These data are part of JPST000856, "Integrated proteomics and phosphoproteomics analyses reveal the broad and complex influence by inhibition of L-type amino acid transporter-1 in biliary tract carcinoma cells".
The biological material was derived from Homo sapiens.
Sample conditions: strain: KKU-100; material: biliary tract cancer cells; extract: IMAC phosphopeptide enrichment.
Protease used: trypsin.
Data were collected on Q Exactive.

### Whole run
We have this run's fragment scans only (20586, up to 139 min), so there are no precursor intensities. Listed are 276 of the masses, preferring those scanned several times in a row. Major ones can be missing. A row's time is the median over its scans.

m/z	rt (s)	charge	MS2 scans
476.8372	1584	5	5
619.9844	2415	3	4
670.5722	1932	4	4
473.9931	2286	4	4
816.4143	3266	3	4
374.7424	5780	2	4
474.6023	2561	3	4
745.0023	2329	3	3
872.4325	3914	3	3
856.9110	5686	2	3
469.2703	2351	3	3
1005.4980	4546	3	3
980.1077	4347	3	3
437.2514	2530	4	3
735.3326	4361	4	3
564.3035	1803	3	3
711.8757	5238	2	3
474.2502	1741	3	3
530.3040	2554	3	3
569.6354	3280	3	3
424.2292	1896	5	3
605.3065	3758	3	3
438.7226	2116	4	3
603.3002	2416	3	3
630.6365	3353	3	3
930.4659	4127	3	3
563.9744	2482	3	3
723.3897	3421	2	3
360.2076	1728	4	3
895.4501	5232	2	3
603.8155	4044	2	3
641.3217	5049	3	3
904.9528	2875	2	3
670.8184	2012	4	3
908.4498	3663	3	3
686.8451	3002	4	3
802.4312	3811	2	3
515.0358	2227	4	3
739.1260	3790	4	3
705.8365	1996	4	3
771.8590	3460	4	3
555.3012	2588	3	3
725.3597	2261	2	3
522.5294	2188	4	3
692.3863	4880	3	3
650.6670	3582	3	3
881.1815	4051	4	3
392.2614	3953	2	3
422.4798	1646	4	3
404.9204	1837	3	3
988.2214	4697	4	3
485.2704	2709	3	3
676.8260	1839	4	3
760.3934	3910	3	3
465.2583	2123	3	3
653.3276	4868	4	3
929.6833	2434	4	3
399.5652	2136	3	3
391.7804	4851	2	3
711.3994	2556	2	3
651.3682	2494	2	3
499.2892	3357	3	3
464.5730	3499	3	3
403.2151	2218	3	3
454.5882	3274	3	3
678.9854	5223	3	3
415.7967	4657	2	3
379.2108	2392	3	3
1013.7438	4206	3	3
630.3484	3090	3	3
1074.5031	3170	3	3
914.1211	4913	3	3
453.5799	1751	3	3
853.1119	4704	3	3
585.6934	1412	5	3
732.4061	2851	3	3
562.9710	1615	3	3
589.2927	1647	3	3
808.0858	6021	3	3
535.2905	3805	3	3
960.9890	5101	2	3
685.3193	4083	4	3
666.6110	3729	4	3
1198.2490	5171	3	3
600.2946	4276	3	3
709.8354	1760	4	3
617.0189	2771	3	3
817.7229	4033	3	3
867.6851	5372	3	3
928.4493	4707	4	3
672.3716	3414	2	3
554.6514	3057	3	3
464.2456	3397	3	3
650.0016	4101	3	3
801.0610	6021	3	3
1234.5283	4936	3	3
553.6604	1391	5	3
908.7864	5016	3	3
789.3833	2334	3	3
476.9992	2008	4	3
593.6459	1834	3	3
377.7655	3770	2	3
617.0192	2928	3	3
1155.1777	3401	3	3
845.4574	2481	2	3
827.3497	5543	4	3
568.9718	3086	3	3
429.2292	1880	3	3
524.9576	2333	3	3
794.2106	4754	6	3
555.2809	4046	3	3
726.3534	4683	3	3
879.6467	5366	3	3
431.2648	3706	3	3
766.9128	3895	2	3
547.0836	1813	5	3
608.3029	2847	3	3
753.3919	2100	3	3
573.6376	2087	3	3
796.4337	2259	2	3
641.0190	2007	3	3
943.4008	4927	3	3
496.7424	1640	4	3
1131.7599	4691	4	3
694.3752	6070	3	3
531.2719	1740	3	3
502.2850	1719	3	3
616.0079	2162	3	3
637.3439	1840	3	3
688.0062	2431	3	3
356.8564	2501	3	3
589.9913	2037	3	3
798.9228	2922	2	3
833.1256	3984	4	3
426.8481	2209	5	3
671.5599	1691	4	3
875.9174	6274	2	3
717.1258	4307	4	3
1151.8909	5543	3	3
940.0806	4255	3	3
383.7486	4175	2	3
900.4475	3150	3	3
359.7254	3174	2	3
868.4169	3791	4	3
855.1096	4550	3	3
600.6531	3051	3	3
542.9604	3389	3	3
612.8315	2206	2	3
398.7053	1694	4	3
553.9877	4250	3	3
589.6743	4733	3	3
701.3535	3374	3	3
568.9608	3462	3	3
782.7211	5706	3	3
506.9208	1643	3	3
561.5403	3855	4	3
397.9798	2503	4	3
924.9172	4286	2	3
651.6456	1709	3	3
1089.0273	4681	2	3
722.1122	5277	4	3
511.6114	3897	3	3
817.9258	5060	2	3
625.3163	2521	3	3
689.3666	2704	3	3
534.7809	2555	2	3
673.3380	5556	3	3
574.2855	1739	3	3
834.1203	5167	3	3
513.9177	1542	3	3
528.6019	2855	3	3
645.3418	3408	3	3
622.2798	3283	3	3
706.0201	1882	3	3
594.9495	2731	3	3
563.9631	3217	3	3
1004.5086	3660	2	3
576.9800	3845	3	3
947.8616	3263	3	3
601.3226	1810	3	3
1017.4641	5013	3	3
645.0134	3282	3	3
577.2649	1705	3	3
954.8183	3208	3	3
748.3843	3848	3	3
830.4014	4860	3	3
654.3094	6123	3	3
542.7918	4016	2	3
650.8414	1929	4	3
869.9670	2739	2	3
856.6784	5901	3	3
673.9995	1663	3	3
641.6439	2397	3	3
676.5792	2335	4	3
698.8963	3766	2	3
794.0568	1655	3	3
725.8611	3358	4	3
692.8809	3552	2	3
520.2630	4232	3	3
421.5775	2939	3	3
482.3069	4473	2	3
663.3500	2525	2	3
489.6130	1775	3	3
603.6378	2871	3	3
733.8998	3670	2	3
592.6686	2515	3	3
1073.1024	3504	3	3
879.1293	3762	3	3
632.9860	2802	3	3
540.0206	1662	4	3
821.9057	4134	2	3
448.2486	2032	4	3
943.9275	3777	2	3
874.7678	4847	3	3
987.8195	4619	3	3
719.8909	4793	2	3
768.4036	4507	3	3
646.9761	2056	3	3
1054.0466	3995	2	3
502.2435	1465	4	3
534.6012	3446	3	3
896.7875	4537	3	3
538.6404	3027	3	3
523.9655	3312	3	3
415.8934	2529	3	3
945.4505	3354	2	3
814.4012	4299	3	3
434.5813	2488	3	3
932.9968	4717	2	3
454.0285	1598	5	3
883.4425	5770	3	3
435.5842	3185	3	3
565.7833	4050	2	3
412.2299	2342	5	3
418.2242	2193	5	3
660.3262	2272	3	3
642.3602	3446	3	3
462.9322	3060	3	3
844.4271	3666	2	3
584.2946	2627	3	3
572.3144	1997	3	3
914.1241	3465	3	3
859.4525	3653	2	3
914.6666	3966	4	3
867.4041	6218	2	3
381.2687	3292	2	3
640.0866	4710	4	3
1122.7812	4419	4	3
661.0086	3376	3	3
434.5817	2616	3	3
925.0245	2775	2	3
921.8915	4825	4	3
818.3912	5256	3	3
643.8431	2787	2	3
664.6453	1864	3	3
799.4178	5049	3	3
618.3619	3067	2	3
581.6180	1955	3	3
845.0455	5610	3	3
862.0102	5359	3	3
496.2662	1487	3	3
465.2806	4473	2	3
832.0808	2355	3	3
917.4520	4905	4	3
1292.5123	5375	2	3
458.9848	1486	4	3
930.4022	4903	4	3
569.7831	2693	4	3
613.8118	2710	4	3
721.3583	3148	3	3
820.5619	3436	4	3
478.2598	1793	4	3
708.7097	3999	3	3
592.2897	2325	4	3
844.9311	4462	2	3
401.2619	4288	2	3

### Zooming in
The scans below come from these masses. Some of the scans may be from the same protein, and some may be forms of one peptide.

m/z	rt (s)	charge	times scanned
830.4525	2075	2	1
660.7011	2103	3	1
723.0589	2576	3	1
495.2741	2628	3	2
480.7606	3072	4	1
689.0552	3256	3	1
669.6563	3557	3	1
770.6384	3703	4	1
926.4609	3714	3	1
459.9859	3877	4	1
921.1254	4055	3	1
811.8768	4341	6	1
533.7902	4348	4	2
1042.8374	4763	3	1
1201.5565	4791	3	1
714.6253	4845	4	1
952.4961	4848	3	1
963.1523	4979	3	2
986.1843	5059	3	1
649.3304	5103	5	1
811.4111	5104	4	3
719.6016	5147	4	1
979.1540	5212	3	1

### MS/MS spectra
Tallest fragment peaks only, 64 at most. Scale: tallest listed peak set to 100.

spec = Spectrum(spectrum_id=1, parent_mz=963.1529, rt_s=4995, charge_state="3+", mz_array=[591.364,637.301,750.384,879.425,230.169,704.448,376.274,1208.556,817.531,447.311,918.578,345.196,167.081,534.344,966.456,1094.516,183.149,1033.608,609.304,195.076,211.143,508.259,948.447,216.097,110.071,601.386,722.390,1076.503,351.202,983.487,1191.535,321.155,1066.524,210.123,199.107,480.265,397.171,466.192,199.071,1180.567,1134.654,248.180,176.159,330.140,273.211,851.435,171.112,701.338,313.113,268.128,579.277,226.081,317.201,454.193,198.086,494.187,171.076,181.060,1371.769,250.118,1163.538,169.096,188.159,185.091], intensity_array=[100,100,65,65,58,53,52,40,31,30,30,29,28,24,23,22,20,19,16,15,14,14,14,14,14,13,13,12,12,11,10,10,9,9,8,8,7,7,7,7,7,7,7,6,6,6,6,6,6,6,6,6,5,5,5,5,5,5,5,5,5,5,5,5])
Top candidate: unknown

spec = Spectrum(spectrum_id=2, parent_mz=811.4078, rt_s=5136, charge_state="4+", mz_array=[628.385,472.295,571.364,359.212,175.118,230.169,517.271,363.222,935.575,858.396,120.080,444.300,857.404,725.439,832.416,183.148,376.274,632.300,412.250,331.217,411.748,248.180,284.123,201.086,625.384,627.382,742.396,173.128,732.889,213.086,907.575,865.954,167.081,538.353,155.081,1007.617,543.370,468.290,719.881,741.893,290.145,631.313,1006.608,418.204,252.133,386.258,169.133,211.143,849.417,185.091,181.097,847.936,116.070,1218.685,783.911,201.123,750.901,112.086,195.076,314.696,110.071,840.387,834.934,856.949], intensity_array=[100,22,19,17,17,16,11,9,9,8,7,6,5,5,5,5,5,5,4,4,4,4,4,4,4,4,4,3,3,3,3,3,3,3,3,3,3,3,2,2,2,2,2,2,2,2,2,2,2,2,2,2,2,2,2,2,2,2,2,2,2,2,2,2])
Top candidate: [TMT6plex]-ELVGPPLAETVFT[Phospho]PK[TMT6plex]TS[Phospho]PENVQDR (low, 40%); else [TMT6plex]-ELVGPPLAET[Phospho]VFTPK[TMT6plex]TS[Phospho]PENVQDR (very low, 20%); else [TMT6plex]-ELVGPPLAET[Phospho]VFT[Phospho]PK[TMT6plex]TSPENVQDR (very low, 15%); else [TMT6plex]-ELVGPPLAETVFTPK[TMT6plex]T[Phospho]S[Phospho]PENVQDR (very low, 10%)
Positional isomers that this scan does not fully resolve.
From: E3 SUMO-protein ligase RanBP2 (RANBP2, P49792)
What each peak is, taking the likeliest candidate: 112.086 (imm. R-17), 120.080 (imm. F), 155.081 (int. GP), 173.128 (int. TV-28), 175.118 (y1), 183.148 (int. PL-28), 201.086 (int. AE), 201.123 (int. TV), 211.143 (int. PL), 230.169 (intact tag), 252.133 (int. GPP), 290.145 (y2), 331.217 (a1), 359.212 (b1), 418.204 (y3), 444.300 (a2), 472.295 (b2), 517.271 (y4), 543.370 (a3), 571.364 (b3), 628.385 (b4), 631.313 (y5), 725.439 (b5), 840.387 (y7-17), 857.404 (y7), 907.575 (a7), 935.575 (b7), 1006.608 (b8), 1007.617 (b8 iso1), 1218.685 (b10-18)

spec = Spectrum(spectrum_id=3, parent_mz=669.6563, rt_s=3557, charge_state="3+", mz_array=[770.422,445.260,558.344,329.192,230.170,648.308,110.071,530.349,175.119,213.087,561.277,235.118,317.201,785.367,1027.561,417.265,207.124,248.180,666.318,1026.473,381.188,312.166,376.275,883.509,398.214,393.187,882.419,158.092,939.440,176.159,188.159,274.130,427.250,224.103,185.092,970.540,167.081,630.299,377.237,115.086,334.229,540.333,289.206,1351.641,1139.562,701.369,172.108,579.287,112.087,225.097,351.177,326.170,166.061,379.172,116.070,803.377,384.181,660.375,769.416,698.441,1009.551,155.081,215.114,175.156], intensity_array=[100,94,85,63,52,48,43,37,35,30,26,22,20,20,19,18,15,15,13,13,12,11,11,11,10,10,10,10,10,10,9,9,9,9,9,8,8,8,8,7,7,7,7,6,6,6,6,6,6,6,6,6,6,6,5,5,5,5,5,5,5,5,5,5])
Top candidate: [TMT6plex]-SQLPDLSGPHSYS[Phospho]PGR (high, 95%)
From: Ankyrin repeat and LEM domain-containing protein 2 (ANKLE2, Q86XL3)
What each peak is: 110.071 (imm. H), 112.087 (imm. R-17), 155.081 (int. GP), 158.092 (y1-17), 175.119 (y1), 185.092 (int. PD-28), 207.124 (int. PH-28), 213.087 (int. PD), 215.114 (y2-17), 225.097 (int. HS), 230.170 (intact tag), 235.118 (int. PH), 289.206 (a1), 312.166 (y3-17), 317.201 (b1), 326.170 (int. LPD), 329.192 (y3), 379.172 (int. SGPH), 393.187 (y7-98^2), 398.214 (y4-98), 417.265 (a2), 427.250 (b2-18), 445.260 (b2), 530.349 (a3), 540.333 (b3-18), 558.344 (b3), 561.277 (y5-98), 648.308 (y6-98), 770.422 (b5), 785.367 (y7-98), 882.419 (y8-98), 883.509 (b6), 939.440 (y9-98), 970.540 (b7), 1009.551 (b8-18), 1026.473 (y10-98), 1027.561 (b8), 1139.562 (y11-98), 1351.641 (y13-98)

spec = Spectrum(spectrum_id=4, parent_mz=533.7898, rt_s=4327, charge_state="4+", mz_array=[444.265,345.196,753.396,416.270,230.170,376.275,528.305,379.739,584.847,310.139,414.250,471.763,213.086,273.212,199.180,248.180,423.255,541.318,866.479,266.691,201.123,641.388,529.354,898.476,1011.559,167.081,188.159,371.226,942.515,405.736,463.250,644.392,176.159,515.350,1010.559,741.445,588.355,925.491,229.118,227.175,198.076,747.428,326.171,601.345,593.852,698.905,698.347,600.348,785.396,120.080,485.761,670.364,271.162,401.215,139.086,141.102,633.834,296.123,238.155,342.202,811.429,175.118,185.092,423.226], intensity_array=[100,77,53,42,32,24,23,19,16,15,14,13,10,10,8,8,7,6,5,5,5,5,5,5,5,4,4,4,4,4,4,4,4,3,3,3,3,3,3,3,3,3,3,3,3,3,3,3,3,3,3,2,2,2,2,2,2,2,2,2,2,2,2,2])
Top candidate: [TMT6plex]-DVPPDILLDS[Phospho]PERK[TMT6plex] (very high, 99%)
From: Nipped-B-like protein (NIPBL, Q6KC79)
What each peak is: 185.092 (int. PD-28), 199.180 (int. IL-28), 201.123 (int. DI-28), 213.086 (int. PD), 227.175 (int. IL), 229.118 (int. DI), 230.170 (intact tag), 266.691 (y2^2), 310.139 (int. PPD), 326.171 (int. PDI), 342.202 (int. DIL), 345.196 (b1), 371.226 (y4-17^2), 376.275 (y1), 379.739 (y4^2), 414.250 (y5-98^2), 416.270 (a2), 423.226 (int. PPDI), 444.265 (b2), 471.763 (y6-98^2), 515.350 (y2-17), 528.305 (y7-98^2), 541.318 (b3), 584.847 (y8-98^2), 633.834 (y8^2), 641.388 (y9-98^2), 644.392 (y3-17), 698.905 (y10-98^2), 741.445 (y4-17), 747.428 (y11-98^2), 753.396 (b5), 866.479 (b6), 942.515 (y6-98)

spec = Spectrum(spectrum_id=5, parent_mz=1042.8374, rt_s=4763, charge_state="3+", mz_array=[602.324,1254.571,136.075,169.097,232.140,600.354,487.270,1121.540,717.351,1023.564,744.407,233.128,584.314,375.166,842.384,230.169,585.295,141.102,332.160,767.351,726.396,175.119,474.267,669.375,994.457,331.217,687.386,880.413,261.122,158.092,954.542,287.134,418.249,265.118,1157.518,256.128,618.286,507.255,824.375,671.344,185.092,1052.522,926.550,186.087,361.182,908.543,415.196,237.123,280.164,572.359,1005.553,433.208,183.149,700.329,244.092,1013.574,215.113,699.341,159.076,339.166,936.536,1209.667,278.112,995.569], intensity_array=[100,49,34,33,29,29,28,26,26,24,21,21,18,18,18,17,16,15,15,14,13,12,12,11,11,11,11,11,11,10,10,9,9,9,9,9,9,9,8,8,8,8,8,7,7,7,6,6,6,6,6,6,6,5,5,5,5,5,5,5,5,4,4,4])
Top candidate: none found

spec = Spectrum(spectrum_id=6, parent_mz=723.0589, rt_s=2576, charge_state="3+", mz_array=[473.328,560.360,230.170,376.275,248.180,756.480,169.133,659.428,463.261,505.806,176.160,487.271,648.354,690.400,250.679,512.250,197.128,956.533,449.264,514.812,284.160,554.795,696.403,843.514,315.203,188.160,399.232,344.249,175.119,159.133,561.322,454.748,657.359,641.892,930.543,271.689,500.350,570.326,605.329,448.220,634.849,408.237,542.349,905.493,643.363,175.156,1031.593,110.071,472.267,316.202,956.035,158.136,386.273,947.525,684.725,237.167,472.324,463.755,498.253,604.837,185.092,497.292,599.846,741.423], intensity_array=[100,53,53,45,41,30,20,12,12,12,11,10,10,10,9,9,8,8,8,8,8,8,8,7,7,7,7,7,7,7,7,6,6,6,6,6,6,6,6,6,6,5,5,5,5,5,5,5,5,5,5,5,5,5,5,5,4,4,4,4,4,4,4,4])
Top candidate: [TMT6plex]-RRS[Phospho]GEQITSSPVSPK[TMT6plex] (very high, 99%)
From: Inositol hexakisphosphate and diphosphoinositol-pentakisphosphate kinase 2 (PPIP5K2, O43314)
What each peak is: 169.133 (int. PV-28), 185.092 (int. SP), 197.128 (int. PV), 230.170 (intact tag), 237.167 (y2^2), 271.689 (b2^2), 284.160 (int. SPV), 376.275 (y1), 386.273 (b1), 399.232 (b5-98^2), 448.220 (b5^2), 463.261 (b6-98^2), 473.328 (y2), 512.250 (b6^2), 542.349 (y3-18), 560.360 (y3), 570.326 (b8-98^2), 657.359 (b10-98^2), 659.428 (y4), 690.400 (parent-98^3), 756.480 (y5), 843.514 (y6), 930.543 (y7), 1031.593 (y8)

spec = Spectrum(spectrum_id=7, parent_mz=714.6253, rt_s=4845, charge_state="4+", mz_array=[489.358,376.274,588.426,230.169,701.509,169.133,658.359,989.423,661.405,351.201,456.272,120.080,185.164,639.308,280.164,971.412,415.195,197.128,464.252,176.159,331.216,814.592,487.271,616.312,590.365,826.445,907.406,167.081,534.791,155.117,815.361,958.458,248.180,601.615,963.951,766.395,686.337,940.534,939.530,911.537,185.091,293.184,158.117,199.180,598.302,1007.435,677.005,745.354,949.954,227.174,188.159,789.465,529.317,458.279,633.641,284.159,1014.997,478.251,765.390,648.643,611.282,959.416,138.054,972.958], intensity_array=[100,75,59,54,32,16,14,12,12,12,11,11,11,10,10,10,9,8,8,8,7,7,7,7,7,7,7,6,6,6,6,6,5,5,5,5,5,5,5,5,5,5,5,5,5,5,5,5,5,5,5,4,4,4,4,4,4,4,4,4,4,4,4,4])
Top candidate: [TMT6plex]-TS[Phospho]SEEEDSRREEPSLLLVLK[TMT6plex] (low, 45%); else [TMT6plex]-TSS[Phospho]EEEDSRREEPSLLLVLK[TMT6plex] (low, 40%)
Positional isomers that this scan does not fully resolve.
From: Inositol hexakisphosphate and diphosphoinositol-pentakisphosphate kinase 2 (PPIP5K2, O43314)
What each peak is, taking the likeliest candidate: 167.081 (int. PS-18), 185.091 (int. PS), 199.180 (int. LL-28), 227.174 (int. LL), 230.169 (intact tag), 331.216 (b1), 376.274 (y1), 487.271 (b3-98), 489.358 (y2), 588.426 (y3), 590.365 (y13^3), 616.312 (b4-98), 701.509 (y4), 745.354 (b5-98), 814.592 (y5), 989.423 (b7-98)

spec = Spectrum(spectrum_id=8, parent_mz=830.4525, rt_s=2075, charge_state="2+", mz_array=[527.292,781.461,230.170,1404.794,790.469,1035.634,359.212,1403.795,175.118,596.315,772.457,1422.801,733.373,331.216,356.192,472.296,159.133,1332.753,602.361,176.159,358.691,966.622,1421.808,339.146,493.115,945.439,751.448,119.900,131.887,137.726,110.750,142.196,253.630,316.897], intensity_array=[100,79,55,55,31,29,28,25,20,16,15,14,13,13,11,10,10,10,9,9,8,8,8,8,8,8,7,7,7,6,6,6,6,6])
Top candidate: [TMT6plex]-EIK[TMT6plex]HS[Phospho]PGPTR (very high, 99%)
From: Optineurin (OPTN, Q96CV9)
What each peak is: 175.118 (y1), 230.170 (intact tag), 331.216 (a1), 356.192 (y3-17), 359.212 (b1), 472.296 (b2), 527.292 (y5), 596.315 (y6-98), 602.361 (y9-98^2), 733.373 (y7-98), 781.461 (parent-98^2), 1035.634 (b5-98)

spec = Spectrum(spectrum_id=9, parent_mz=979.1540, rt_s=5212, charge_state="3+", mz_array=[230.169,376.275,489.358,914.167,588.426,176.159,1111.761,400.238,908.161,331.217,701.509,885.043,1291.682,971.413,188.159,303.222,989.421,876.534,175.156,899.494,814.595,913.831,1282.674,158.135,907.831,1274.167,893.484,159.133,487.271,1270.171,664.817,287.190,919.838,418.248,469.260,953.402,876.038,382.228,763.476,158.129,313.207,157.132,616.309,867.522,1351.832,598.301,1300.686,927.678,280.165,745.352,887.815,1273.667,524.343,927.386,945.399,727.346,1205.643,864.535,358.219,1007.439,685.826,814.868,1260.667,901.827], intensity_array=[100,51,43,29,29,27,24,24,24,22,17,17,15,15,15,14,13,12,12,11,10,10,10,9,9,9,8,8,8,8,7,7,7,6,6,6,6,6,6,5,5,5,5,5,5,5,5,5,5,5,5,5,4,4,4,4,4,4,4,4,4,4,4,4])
Top candidate: [TMT6plex]-TSS[Phospho]EEEDS[Phospho]RREEPSLLLVLK[TMT6plex] (high, 90%); else [TMT6plex]-TS[Phospho]SEEEDS[Phospho]RREEPSLLLVLK[TMT6plex] (very low, 5%)
Positional isomers that this scan does not fully resolve.
From: Inositol hexakisphosphate and diphosphoinositol-pentakisphosphate kinase 2 (PPIP5K2, O43314)
What each peak is, taking the likeliest candidate: 230.169 (intact tag), 303.222 (a1), 331.217 (b1), 376.275 (y1), 400.238 (b2-18), 418.248 (b2), 487.271 (b3-98), 489.358 (y2), 524.343 (int. PSLLL), 588.426 (y3), 616.309 (b4-98), 701.509 (y4), 745.352 (b5-98), 763.476 (y11^2), 814.595 (y5), 876.038 (y13-98^2), 876.534 (y13-98^2 iso1), 927.678 (y6), 989.421 (b7-98), 1111.761 (y8), 1351.832 (y10-18)

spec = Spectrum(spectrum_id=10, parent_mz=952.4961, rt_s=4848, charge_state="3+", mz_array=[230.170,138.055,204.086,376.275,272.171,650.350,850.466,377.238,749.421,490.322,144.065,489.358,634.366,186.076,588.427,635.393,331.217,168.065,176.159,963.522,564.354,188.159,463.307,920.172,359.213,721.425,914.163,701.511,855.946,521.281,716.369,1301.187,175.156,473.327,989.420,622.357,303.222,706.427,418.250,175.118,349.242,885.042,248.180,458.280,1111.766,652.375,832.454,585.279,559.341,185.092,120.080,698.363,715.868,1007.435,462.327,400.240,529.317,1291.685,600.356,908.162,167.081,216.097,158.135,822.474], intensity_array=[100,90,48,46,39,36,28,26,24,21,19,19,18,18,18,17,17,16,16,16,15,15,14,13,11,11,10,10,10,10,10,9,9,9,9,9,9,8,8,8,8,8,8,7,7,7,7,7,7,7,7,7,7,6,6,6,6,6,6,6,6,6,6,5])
Compared with scan 9, this peptide measures about 79.97 Da lighter. Shared peaks include that scan's b1, b2, y1, y2, y3, y4 and y8.
Top candidate: [TMT6plex]-TSS[Phospho]EEEDSRREEPSLLLVLK[TMT6plex] (moderate, 75%); else [TMT6plex]-TS[Phospho]SEEEDSRREEPSLLLVLK[TMT6plex] (very low, 10%); else [TMT6plex]-TSSEEEDS[Phospho]RREEPSLLLVLK[TMT6plex] (very low, 5%)
Positional isomers that this scan does not fully resolve.
From: Inositol hexakisphosphate and diphosphoinositol-pentakisphosphate kinase 2 (PPIP5K2, O43314)
What each peak is, taking the likeliest candidate: 230.170 (intact tag), 303.222 (a1), 331.217 (b1), 376.275 (y1), 400.240 (b2-18), 418.250 (b2), 489.358 (y2), 588.427 (y3), 701.511 (y4), 885.042 (y13^2), 989.420 (b7-98), 1111.766 (y8)

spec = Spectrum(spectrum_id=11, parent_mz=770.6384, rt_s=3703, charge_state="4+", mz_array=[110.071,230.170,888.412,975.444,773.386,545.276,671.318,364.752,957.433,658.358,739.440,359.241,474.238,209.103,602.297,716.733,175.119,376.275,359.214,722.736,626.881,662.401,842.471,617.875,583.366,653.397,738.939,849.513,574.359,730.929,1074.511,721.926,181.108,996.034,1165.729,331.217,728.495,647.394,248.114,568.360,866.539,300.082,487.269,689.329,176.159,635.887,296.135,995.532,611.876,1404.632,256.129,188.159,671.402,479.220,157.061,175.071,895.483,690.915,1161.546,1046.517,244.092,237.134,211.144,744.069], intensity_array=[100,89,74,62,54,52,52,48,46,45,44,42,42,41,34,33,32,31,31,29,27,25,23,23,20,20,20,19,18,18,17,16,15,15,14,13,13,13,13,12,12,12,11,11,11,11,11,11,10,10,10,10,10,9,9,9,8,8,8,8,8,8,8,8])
Top candidate: [TMT6plex]-EDALDDSVSSSSVHASPLASS[Phospho]PVRK[TMT6plex] (moderate, 70%); else [TMT6plex]-EDALDDSVSSSSVHAS[Phospho]PLASSPVRK[TMT6plex] (very low, 15%); else [TMT6plex]-EDALDDSVSSSSVHASPLAS[Phospho]SPVRK[TMT6plex] (very low, 10%)
Positional isomers that this scan does not fully resolve.
From: E3 SUMO-protein ligase RanBP2 (RANBP2, P49792) (or a close relative)
What each peak is, taking the likeliest candidate: 110.071 (imm. H), 157.061 (int. SS-18), 175.071 (int. SS), 181.108 (int. HA-28), 209.103 (int. HA), 211.144 (int. PL), 230.170 (intact tag), 237.134 (int. VH), 256.129 (int. ASP), 296.135 (int. HAS), 331.217 (a1), 359.214 (b1), 364.752 (y4^2), 376.275 (y1), 474.238 (b2), 545.276 (b3), 583.366 (y9-98^2), 626.881 (y10-98^2), 658.358 (b4), 662.401 (y11-98^2), 728.495 (y4), 730.929 (y12-98^2), 773.386 (b5), 888.412 (b6), 975.444 (b7), 1046.517 (a8), 1074.511 (b8), 1161.546 (b9), 1165.729 (y9-98), 1404.632 (b12-18)

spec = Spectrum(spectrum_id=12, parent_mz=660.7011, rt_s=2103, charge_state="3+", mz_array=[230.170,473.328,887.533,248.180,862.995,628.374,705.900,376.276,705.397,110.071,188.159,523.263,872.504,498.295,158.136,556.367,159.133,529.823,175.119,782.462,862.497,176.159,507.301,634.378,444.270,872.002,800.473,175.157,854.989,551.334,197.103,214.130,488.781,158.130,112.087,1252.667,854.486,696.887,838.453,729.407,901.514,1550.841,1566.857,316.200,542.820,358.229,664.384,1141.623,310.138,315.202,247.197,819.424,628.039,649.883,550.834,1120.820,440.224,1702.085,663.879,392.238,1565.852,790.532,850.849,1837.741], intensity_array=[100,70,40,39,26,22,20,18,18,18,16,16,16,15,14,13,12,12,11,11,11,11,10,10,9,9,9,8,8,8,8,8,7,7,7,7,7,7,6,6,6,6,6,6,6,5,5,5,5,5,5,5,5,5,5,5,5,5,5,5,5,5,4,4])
Top candidate: [TMT6plex]-QK[TMT6plex]GDGRPET[Phospho]PK[TMT6plex] (very high, 99%)
From: Nipped-B-like protein (NIPBL, Q6KC79)
What each peak is: 112.087 (imm. R-17), 230.170 (intact tag), 358.229 (b1), 376.276 (y1), 440.224 (int. GRPE), 444.270 (b4^2), 473.328 (y2), 498.295 (y7-98^2), 550.834 (b6^2), 556.367 (y3-98), 628.039 (parent-98^3), 663.879 (b8^2), 664.384 (b8^2 iso1), 705.397 (b9-98^2), 705.900 (b9-98^2 iso1), 782.462 (y5-98), 887.533 (b4)

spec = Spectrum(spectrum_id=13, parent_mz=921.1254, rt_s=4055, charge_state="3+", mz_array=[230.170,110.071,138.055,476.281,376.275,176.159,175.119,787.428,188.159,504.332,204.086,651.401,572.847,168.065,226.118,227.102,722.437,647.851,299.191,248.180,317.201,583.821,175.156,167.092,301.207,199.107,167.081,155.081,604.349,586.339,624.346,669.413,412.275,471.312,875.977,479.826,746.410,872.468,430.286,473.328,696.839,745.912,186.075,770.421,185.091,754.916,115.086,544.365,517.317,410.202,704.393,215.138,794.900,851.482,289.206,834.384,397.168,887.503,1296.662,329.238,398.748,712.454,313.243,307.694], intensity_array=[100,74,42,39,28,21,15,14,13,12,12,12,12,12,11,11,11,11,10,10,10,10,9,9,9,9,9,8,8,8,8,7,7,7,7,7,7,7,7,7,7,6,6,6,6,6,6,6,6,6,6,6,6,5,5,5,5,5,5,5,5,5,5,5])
Top candidate: [TMT6plex]-SISSPSVS[Phospho]SETMDK[TMT6plex]PVDLSTR (low, 40%); else [TMT6plex]-SISSPSVSS[Phospho]ETMDK[TMT6plex]PVDLSTR (very low, 25%); else [TMT6plex]-SISSPS[Phospho]VSSETMDK[TMT6plex]PVDLSTR (very low, 15%); else [TMT6plex]-SISSPSVSSET[Phospho]MDK[TMT6plex]PVDLSTR (very low, 5%)
Positional isomers that this scan does not fully resolve.
From: E3 SUMO-protein ligase RanBP2 (RANBP2, P49792)
What each peak is, taking the likeliest candidate: 175.119 (y1), 230.170 (intact tag), 289.206 (a1), 317.201 (b1), 412.275 (b2-18), 430.286 (b2), 476.281 (y4), 517.317 (b3), 572.847 (y8^2), 586.339 (b4-18), 604.349 (b4), 746.410 (y11^2), 770.421 (b6-18), 787.428 (y7), 887.503 (b7)

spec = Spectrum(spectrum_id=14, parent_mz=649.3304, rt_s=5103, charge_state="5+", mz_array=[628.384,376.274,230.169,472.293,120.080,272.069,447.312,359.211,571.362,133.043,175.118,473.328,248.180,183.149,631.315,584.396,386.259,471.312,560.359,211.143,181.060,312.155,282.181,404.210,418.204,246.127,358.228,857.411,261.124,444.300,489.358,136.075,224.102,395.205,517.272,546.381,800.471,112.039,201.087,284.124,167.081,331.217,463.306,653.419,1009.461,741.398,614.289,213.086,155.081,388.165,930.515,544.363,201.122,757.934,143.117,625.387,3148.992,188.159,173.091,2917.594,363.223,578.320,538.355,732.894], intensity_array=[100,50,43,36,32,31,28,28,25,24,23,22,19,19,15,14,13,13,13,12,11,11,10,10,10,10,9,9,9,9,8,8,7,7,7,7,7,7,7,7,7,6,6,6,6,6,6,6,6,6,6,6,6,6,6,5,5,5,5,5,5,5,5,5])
Top candidate: [TMT6plex]-ELVGPPLAETVFT[Phospho]PK[TMT6plex]TS[Phospho]PENVQDR (moderate, 65%); else [TMT6plex]-ELVGPPLAET[Phospho]VFTPK[TMT6plex]TS[Phospho]PENVQDR (very low, 10%); else [TMT6plex]-ELVGPPLAETVFT[Phospho]PK[TMT6plex]T[Phospho]SPENVQDR (very low, 10%)
Positional isomers that this scan does not fully resolve.
From: E3 SUMO-protein ligase RanBP2 (RANBP2, P49792)
What each peak is, taking the likeliest candidate: 120.080 (imm. F), 175.118 (y1), 230.169 (intact tag), 282.181 (int. PLA), 331.217 (a1), 359.211 (b1), 418.204 (y3), 444.300 (a2), 472.293 (b2), 517.272 (y4), 571.362 (b3), 614.289 (y5-17), 628.384 (b4), 631.315 (y5), 741.398 (y11-98^2), 857.411 (y7)

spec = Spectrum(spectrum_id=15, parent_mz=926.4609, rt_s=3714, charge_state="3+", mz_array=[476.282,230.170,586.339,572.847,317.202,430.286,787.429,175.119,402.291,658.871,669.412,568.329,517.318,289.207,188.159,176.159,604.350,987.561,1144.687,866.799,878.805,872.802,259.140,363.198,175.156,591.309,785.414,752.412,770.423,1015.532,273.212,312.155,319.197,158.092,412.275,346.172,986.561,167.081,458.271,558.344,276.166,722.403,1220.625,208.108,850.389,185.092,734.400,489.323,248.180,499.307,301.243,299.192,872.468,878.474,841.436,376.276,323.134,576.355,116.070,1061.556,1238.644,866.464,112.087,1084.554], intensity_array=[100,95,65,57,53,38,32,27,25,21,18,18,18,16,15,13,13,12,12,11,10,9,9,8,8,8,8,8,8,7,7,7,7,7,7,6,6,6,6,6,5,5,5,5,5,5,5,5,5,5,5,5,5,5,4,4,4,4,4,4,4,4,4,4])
Top candidate: [TMT6plex]-SISSPS[Phospho]VSSETM[Oxidation]DK[TMT6plex]PVDLSTR (low, 50%); else [TMT6plex]-SISS[Phospho]PSVSSETM[Oxidation]DK[TMT6plex]PVDLSTR (very low, 30%); else [TMT6plex]-SISSPSVS[Phospho]SETM[Oxidation]DK[TMT6plex]PVDLSTR (very low, 10%); else [TMT6plex]-SISSPSVSSET[Phospho]M[Oxidation]DK[TMT6plex]PVDLSTR (very low, 5%)
Positional isomers that this scan does not fully resolve.
From: E3 SUMO-protein ligase RanBP2 (RANBP2, P49792)
What each peak is, taking the likeliest candidate: 112.087 (imm. R-17), 158.092 (y1-17), 167.081 (int. SP-18), 175.119 (y1), 185.092 (int. SP), 230.170 (intact tag), 259.140 (y2-17), 276.166 (y2), 289.207 (a1), 312.155 (int. PVD), 317.202 (b1), 346.172 (y3-17), 363.198 (y3), 402.291 (a2), 412.275 (b2-18), 430.286 (b2), 458.271 (y4-18), 476.282 (y4), 489.323 (a3), 499.307 (b3-18), 517.318 (b3), 572.847 (y8^2), 576.355 (a4), 586.339 (b4-18), 591.309 (y5), 604.350 (b4), 669.412 (int. DK[TMT6plex]PV), 770.423 (b6-98), 787.429 (y7), 850.389 (b6-18), 1144.687 (y8)

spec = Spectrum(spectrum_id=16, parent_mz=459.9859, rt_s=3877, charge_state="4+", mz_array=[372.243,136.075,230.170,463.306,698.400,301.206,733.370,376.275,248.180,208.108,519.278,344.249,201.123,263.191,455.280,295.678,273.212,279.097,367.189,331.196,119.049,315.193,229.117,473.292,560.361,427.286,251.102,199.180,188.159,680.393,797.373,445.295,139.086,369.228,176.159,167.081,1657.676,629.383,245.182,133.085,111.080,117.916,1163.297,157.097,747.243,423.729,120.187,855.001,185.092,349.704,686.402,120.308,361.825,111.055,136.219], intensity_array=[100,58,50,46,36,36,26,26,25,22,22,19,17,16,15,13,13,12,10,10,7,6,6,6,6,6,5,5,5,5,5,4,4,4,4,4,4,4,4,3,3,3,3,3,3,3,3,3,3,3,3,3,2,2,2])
Top candidate: [TMT6plex]-AAM[Oxidation]YDIISS[Phospho]PSK[TMT6plex] (high, 95%)
From: Nipped-B-like protein (NIPBL, Q6KC79)
What each peak is: 136.075 (imm. Y), 157.097 (int. PS-28), 167.081 (int. PS-18), 185.092 (int. PS), 201.123 (int. IS), 229.117 (int. DI), 230.170 (intact tag), 251.102 (int. YD-28), 273.212 (a1), 279.097 (int. YD), 301.206 (b1), 315.193 (y4-98^2), 344.249 (a2), 372.243 (b2), 376.275 (y1), 445.295 (y2-18), 455.280 (b3-64), 463.306 (y2), 519.278 (b3), 560.361 (y3), 629.383 (y4-98), 733.370 (b5-64), 797.373 (b5)

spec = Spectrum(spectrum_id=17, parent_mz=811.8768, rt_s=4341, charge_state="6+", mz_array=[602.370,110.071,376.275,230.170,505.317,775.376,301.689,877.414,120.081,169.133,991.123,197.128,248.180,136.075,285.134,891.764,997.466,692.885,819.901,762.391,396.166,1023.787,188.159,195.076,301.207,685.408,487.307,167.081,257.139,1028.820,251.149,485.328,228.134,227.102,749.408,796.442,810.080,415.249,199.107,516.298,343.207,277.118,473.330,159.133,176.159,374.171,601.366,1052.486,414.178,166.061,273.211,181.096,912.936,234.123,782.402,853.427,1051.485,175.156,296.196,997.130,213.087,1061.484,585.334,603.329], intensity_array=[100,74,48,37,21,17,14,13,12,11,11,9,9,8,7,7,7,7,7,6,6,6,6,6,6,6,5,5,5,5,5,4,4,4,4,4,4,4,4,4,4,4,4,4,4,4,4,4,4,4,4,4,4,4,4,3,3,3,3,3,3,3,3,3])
Top candidate: [TMT6plex]-ANTSGDFEK[TMT6plex]DDDAYK[TMT6plex]T[Phospho]EDS[Phospho]DDIHFEPVVQM[Oxidation]PEK[TMT6plex] with an M+1 precursor (low, 40%); else [TMT6plex]-ANTSGDFEK[TMT6plex]DDDAY[Phospho]K[TMT6plex]TEDS[Phospho]DDIHFEPVVQM[Oxidation]PEK[TMT6plex] with an M+1 precursor (very low, 30%); else [TMT6plex]-ANTSGDFEK[TMT6plex]DDDAY[Phospho]K[TMT6plex]T[Phospho]EDSDDIHFEPVVQM[Oxidation]PEK[TMT6plex] with an M+1 precursor (very low, 15%)
Positional isomers that this scan does not fully resolve.
From: E3 SUMO-protein ligase RanBP2 (RANBP2, P49792) (or a close relative)
What each peak is, taking the likeliest candidate: 110.071 (imm. H), 120.081 (imm. F), 136.075 (imm. Y), 169.133 (int. PV-28), 197.128 (int. PV), 199.107 (int. EP-28), 227.102 (int. EP), 228.134 (int. VQ), 230.170 (intact tag), 251.149 (int. IH), 257.139 (int. HF-28), 273.211 (a1), 277.118 (int. FE), 285.134 (int. HF), 296.196 (int. PVV), 301.207 (b1), 301.689 (y3^2), 374.171 (int. FEP), 376.275 (y1), 396.166 (int. HFE-18), 414.178 (int. HFE), 415.249 (b2), 487.307 (y2-18), 505.317 (y2), 516.298 (b3), 602.370 (y3), 603.329 (b4), 685.408 (y4-64), 749.408 (y4), 762.391 (b10^2), 775.376 (b6), 782.402 (b15^3), 819.901 (b11^2), 877.414 (b12^2), 912.936 (b13^2), 1051.485 (b8), 1052.486 (b8 iso1)

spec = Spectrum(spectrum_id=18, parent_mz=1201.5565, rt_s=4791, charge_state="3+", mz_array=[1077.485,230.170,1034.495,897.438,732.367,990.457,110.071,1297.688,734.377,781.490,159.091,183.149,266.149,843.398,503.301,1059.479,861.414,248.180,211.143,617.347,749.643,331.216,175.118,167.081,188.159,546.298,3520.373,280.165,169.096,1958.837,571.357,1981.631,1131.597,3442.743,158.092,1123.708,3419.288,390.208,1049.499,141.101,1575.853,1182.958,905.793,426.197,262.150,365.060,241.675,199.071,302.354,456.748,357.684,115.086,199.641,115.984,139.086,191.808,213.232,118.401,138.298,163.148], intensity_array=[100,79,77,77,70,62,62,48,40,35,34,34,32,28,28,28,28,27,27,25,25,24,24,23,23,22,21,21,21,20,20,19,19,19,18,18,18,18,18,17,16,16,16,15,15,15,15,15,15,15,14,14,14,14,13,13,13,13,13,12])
Top candidate: [TMT6plex]-TATNDEESPLSVSS[Phospho]PEGTGTWLHYTSGVGTGR (very low, 35%); else [TMT6plex]-TATNDEESPLS[Phospho]VSSPEGTGTWLHYTSGVGTGR (very low, 20%); else [TMT6plex]-TATNDEESPLSVS[Phospho]SPEGTGTWLHYTSGVGTGR (very low, 15%); else [TMT6plex]-TATNDEESPLSVSSPEGTGT[Phospho]WLHYTSGVGTGR (very low, 10%)
Positional isomers that this scan does not fully resolve.
From: Inositol hexakisphosphate and diphosphoinositol-pentakisphosphate kinase 2 (PPIP5K2, O43314), if the peptide is right
What each peak is, taking the likeliest candidate: 110.071 (imm. H), 158.092 (y1-17), 159.091 (imm. W), 175.118 (y1), 183.149 (int. PL-28), 211.143 (int. PL), 230.170 (intact tag), 331.216 (b1), 390.208 (y4), 503.301 (b3), 546.298 (y6), 617.347 (b4), 732.367 (b5), 734.377 (y8), 843.398 (b6-18), 861.414 (b6), 897.438 (y9), 990.457 (b7), 1034.495 (y10), 1059.479 (b8-18), 1077.485 (b8)

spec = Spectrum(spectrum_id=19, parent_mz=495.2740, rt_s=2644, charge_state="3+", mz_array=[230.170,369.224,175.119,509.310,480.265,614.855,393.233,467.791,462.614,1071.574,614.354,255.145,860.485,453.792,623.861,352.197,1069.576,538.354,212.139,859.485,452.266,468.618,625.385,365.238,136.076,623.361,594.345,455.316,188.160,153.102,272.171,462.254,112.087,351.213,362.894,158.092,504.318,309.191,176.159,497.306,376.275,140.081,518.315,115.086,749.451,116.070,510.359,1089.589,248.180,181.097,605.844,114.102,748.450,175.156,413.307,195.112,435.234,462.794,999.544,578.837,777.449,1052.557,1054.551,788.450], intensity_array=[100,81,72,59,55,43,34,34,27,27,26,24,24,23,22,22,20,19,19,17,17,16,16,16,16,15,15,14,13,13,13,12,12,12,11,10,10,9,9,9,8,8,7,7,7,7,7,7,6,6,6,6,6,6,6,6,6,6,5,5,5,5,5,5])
Top candidate: [TMT6plex]-YSPK[TMT6plex]T[Phospho]PPR (very high, 99%)
From: E3 SUMO-protein ligase RanBP2 (RANBP2, P49792) (or a close relative)
What each peak is: 112.087 (imm. R-17), 136.076 (imm. Y), 158.092 (y1-17), 175.119 (y1), 195.112 (int. PP), 230.170 (intact tag), 255.145 (y2-17), 272.171 (y2), 351.213 (y3-18), 352.197 (y3-17), 365.238 (a1), 369.224 (y3), 393.233 (b1), 452.266 (a2), 453.792 (y6-98^2), 455.316 (int. PK[TMT6plex]), 462.254 (b2-18), 462.614 (parent-98^3), 467.791 (b4^2), 480.265 (b2), 497.306 (y7-98^2), 509.310 (b5-98^2)

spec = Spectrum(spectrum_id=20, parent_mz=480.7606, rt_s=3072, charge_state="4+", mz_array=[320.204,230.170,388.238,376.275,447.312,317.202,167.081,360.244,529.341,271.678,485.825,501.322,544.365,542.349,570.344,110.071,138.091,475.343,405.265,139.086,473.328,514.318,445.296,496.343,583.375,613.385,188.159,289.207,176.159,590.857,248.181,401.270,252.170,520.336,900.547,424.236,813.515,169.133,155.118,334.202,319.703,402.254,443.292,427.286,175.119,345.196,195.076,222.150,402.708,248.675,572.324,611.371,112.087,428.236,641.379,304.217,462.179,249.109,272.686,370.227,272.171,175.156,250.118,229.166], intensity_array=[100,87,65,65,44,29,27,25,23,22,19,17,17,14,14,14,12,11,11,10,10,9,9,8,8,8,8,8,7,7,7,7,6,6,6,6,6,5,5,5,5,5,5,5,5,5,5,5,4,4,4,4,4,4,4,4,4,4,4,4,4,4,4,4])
Top candidate: [TMT6plex]-SALS[Phospho]PSK[TMT6plex]S[Phospho]PAK[TMT6plex] (very high, 98%)
From: E3 SUMO-protein ligase RanBP2 (RANBP2, P49792) (or a close relative)
What each peak is: 230.170 (intact tag), 272.686 (y3^2), 289.207 (a1), 317.202 (b1), 360.244 (a2), 370.227 (b2-18), 376.275 (y1), 388.238 (b2), 427.286 (int. SK[TMT6plex]-18), 445.296 (int. SK[TMT6plex]), 447.312 (y2), 473.328 (a3), 485.825 (y5-98^2), 501.322 (b3), 529.341 (y6-98^2), 542.349 (int. PSK[TMT6plex]), 544.365 (y3), 570.344 (b4-98), 613.385 (y4-98)

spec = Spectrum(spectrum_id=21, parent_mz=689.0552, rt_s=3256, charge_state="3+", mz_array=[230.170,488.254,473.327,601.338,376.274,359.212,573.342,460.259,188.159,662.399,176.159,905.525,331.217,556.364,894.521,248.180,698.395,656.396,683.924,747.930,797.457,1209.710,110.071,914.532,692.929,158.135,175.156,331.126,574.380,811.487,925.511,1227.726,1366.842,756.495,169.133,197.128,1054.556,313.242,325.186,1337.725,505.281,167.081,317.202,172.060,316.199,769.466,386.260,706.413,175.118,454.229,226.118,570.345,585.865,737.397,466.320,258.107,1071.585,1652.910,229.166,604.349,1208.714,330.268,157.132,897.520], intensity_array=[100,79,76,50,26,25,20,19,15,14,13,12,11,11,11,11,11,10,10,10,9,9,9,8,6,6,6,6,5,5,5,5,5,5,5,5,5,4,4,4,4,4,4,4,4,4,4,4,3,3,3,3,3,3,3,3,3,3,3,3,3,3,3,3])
Top candidate: [TMT6plex]-EEIPVQEK[TMT6plex]T[Phospho]PK[TMT6plex] (very high, 99%)
From: RAD51-associated protein 1 (RAD51AP1, Q96B01)
What each peak is: 169.133 (int. PV-28), 197.128 (int. PV), 230.170 (intact tag), 258.107 (int. QE), 325.186 (int. PVQ), 331.217 (a1), 359.212 (b1), 376.274 (y1), 454.229 (int. PVQE), 460.259 (a2), 473.327 (y2), 488.254 (b2), 556.364 (y3-98), 573.342 (a3), 585.865 (y6-98^2), 601.338 (b3), 656.396 (parent-98^3), 683.924 (y8-98^2), 698.395 (b4), 706.413 (b8^2), 747.930 (b9-98^2), 769.466 (a5), 797.457 (b5), 811.487 (int. PVQEK[TMT6plex]), 897.520 (a6), 925.511 (b6), 1054.556 (b7), 1366.842 (y8-98)

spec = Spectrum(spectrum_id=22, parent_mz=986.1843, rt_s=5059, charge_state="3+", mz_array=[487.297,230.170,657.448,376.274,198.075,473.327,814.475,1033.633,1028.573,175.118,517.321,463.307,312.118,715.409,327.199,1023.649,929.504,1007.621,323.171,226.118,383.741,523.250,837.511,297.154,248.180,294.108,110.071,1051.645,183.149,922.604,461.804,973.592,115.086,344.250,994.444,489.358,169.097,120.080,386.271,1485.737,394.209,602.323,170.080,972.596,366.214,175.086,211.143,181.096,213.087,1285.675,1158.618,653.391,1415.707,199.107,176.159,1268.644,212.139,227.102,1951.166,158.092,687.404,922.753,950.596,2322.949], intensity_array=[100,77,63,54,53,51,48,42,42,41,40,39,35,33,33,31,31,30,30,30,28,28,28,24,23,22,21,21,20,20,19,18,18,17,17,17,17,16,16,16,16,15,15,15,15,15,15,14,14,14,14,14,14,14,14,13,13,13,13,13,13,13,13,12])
Top candidate: [TMT6plex]-RTPS[Phospho]LALTPPQAEQEVDVLDVNVR (low, 50%); else [TMT6plex]-RT[Phospho]PSLALTPPQAEQEVDVLDVNVR (low, 45%)
Positional isomers that this scan does not fully resolve.
From: Neurogenic locus notch homolog protein 2 (NOTCH2, Q04721)
What each peak is, taking the likeliest candidate: 158.092 (y1-17), 175.118 (y1), 230.170 (intact tag), 297.154 (int. PQA), 323.171 (int. PPQ), 327.199 (b4-98^2), 383.741 (b5-98^2), 386.271 (b1), 394.209 (int. PPQA), 487.297 (y4), 523.250 (int. PPQAE), 602.323 (y5), 653.391 (b4-98), 687.404 (b11-98^2), 715.409 (y6), 814.475 (y7), 837.511 (b6-98), 929.504 (y8), 950.596 (b7-98), 1028.573 (y9), 1051.645 (b8-98), 1268.644 (y11-17), 1285.675 (y11)

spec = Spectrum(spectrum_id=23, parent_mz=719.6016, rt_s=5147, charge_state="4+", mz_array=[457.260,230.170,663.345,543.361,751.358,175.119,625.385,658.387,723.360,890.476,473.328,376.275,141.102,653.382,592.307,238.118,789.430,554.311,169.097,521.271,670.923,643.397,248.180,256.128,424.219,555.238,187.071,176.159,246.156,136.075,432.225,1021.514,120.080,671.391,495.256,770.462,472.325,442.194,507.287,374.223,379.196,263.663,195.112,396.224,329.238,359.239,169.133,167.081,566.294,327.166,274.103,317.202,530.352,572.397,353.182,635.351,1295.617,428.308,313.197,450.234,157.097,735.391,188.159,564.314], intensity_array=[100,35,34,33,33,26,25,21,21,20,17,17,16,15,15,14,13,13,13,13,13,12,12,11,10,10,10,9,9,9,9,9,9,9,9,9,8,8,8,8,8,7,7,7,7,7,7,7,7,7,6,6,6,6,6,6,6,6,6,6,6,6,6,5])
Top candidate: [TMT6plex]-SGT[Phospho]PVPPPSAAAAPASGEMTMDALLAR (very high, 99%)
From: Ankyrin repeat and LEM domain-containing protein 2 (ANKLE2, Q86XL3)
What each peak is: 175.119 (y1), 230.170 (intact tag), 238.118 (int. PSA-18), 246.156 (y2), 256.128 (int. PSA), 274.103 (int. SGE), 317.202 (b1), 327.166 (int. PSAA), 353.182 (int. PPSA), 359.239 (y3), 374.223 (b2), 379.196 (int. PPPS), 424.219 (int. PPSAA), 442.194 (int. PASGE), 450.234 (int. PPPSA), 457.260 (b3-98), 472.325 (y4), 495.256 (int. PPSAAA), 521.271 (int. PPPSAA), 543.361 (y5), 554.311 (b4-98), 555.238 (b3), 653.382 (b5-98), 658.387 (y6), 723.360 (a5), 751.358 (b5), 789.430 (y7), 890.476 (y8), 1021.514 (y9)

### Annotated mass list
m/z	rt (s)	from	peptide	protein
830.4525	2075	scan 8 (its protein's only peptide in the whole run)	[TMT6plex]-EIK[TMT6plex]HS[Phospho]PGPTR	OPTN (rests on one peptide)
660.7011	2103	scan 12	[TMT6plex]-QK[TMT6plex]GDGRPET[Phospho]PK[TMT6plex]	NIPBL
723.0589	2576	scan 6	[TMT6plex]-RRS[Phospho]GEQITSSPVSPK[TMT6plex]	PPIP5K2
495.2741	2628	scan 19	[TMT6plex]-YSPK[TMT6plex]T[Phospho]PPR	RANBP2 (or a close relative)
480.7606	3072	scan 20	[TMT6plex]-SALS[Phospho]PSK[TMT6plex]S[Phospho]PAK[TMT6plex]	RANBP2 (or a close relative)
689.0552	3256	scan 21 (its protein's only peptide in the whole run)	[TMT6plex]-EEIPVQEK[TMT6plex]T[Phospho]PK[TMT6plex]	RAD51AP1 (rests on one peptide)
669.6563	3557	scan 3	[TMT6plex]-SQLPDLSGPHSYS[Phospho]PGR	ANKLE2
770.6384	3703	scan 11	[TMT6plex]-EDALDDSVSSSSVHASPLASS[Phospho]PVRK[TMT6plex] (site uncertain)	RANBP2 (or a close relative)
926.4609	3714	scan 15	[TMT6plex]-SISSPS[Phospho]VSSETM[Oxidation]DK[TMT6plex]PVDLSTR (site uncertain)	RANBP2
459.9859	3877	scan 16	[TMT6plex]-AAM[Oxidation]YDIISS[Phospho]PSK[TMT6plex]	NIPBL
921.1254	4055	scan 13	[TMT6plex]-SISSPSVS[Phospho]SETMDK[TMT6plex]PVDLSTR (site uncertain)	RANBP2
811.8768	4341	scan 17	[TMT6plex]-ANTSGDFEK[TMT6plex]DDDAYK[TMT6plex]T[Phospho]EDS[Phospho]DDIHFEPVVQM[Oxidation]PEK[TMT6plex] with an M+1 precursor (site uncertain)	RANBP2 (or a close relative)
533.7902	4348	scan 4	[TMT6plex]-DVPPDILLDS[Phospho]PERK[TMT6plex]	NIPBL
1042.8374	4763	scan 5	unknown	-
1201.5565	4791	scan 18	[TMT6plex]-TATNDEESPLSVSS[Phospho]PEGTGTWLHYTSGVGTGR (only a guess)	PPIP5K2, if the peptide is right
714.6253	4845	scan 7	[TMT6plex]-TS[Phospho]SEEEDSRREEPSLLLVLK[TMT6plex] (site uncertain)	PPIP5K2
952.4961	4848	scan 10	[TMT6plex]-TSS[Phospho]EEEDSRREEPSLLLVLK[TMT6plex] (site uncertain)	PPIP5K2
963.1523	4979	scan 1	unknown	-
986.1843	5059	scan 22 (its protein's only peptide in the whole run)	[TMT6plex]-RTPS[Phospho]LALTPPQAEQEVDVLDVNVR (site uncertain)	NOTCH2 (rests on one peptide)
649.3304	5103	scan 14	[TMT6plex]-ELVGPPLAETVFT[Phospho]PK[TMT6plex]TS[Phospho]PENVQDR (site uncertain)	RANBP2
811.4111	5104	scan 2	[TMT6plex]-ELVGPPLAETVFT[Phospho]PK[TMT6plex]TS[Phospho]PENVQDR (site uncertain)	RANBP2
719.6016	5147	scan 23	[TMT6plex]-SGT[Phospho]PVPPPSAAAAPASGEMTMDALLAR	ANKLE2
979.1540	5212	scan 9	[TMT6plex]-TSS[Phospho]EEEDS[Phospho]RREEPSLLLVLK[TMT6plex] (site uncertain)	PPIP5K2

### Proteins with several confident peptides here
- Scans 2, 11, 13, 14, 15, 17, 19 and 20: 6 peptides of E3 SUMO-protein ligase RanBP2 (RANBP2, P49792). These scans cover residues 795-802, 1384-1407, 1990-2022, 2231-2255, 2273-2283 and 2802-2822 of its 3224 residues. 4 of the peptides could also come from a close relative.
- Scans 3 and 23: 2 peptides of Ankyrin repeat and LEM domain-containing protein 2 (ANKLE2, Q86XL3). These scans cover residues 45-71 and 884-899 of its 938 residues.
- Scans 4, 12 and 16: 3 peptides of Nipped-B-like protein (NIPBL, Q6KC79). These scans cover residues 309-322, 342-353 and 727-737 of its 2804 residues.
- Scans 6, 7, 9 and 10: 2 peptides of Inositol hexakisphosphate and diphosphoinositol-pentakisphosphate kinase 2 (PPIP5K2, O43314). These scans cover residues 491-510 and 1004-1018 of its 1243 residues. Scan 18 may belong here too.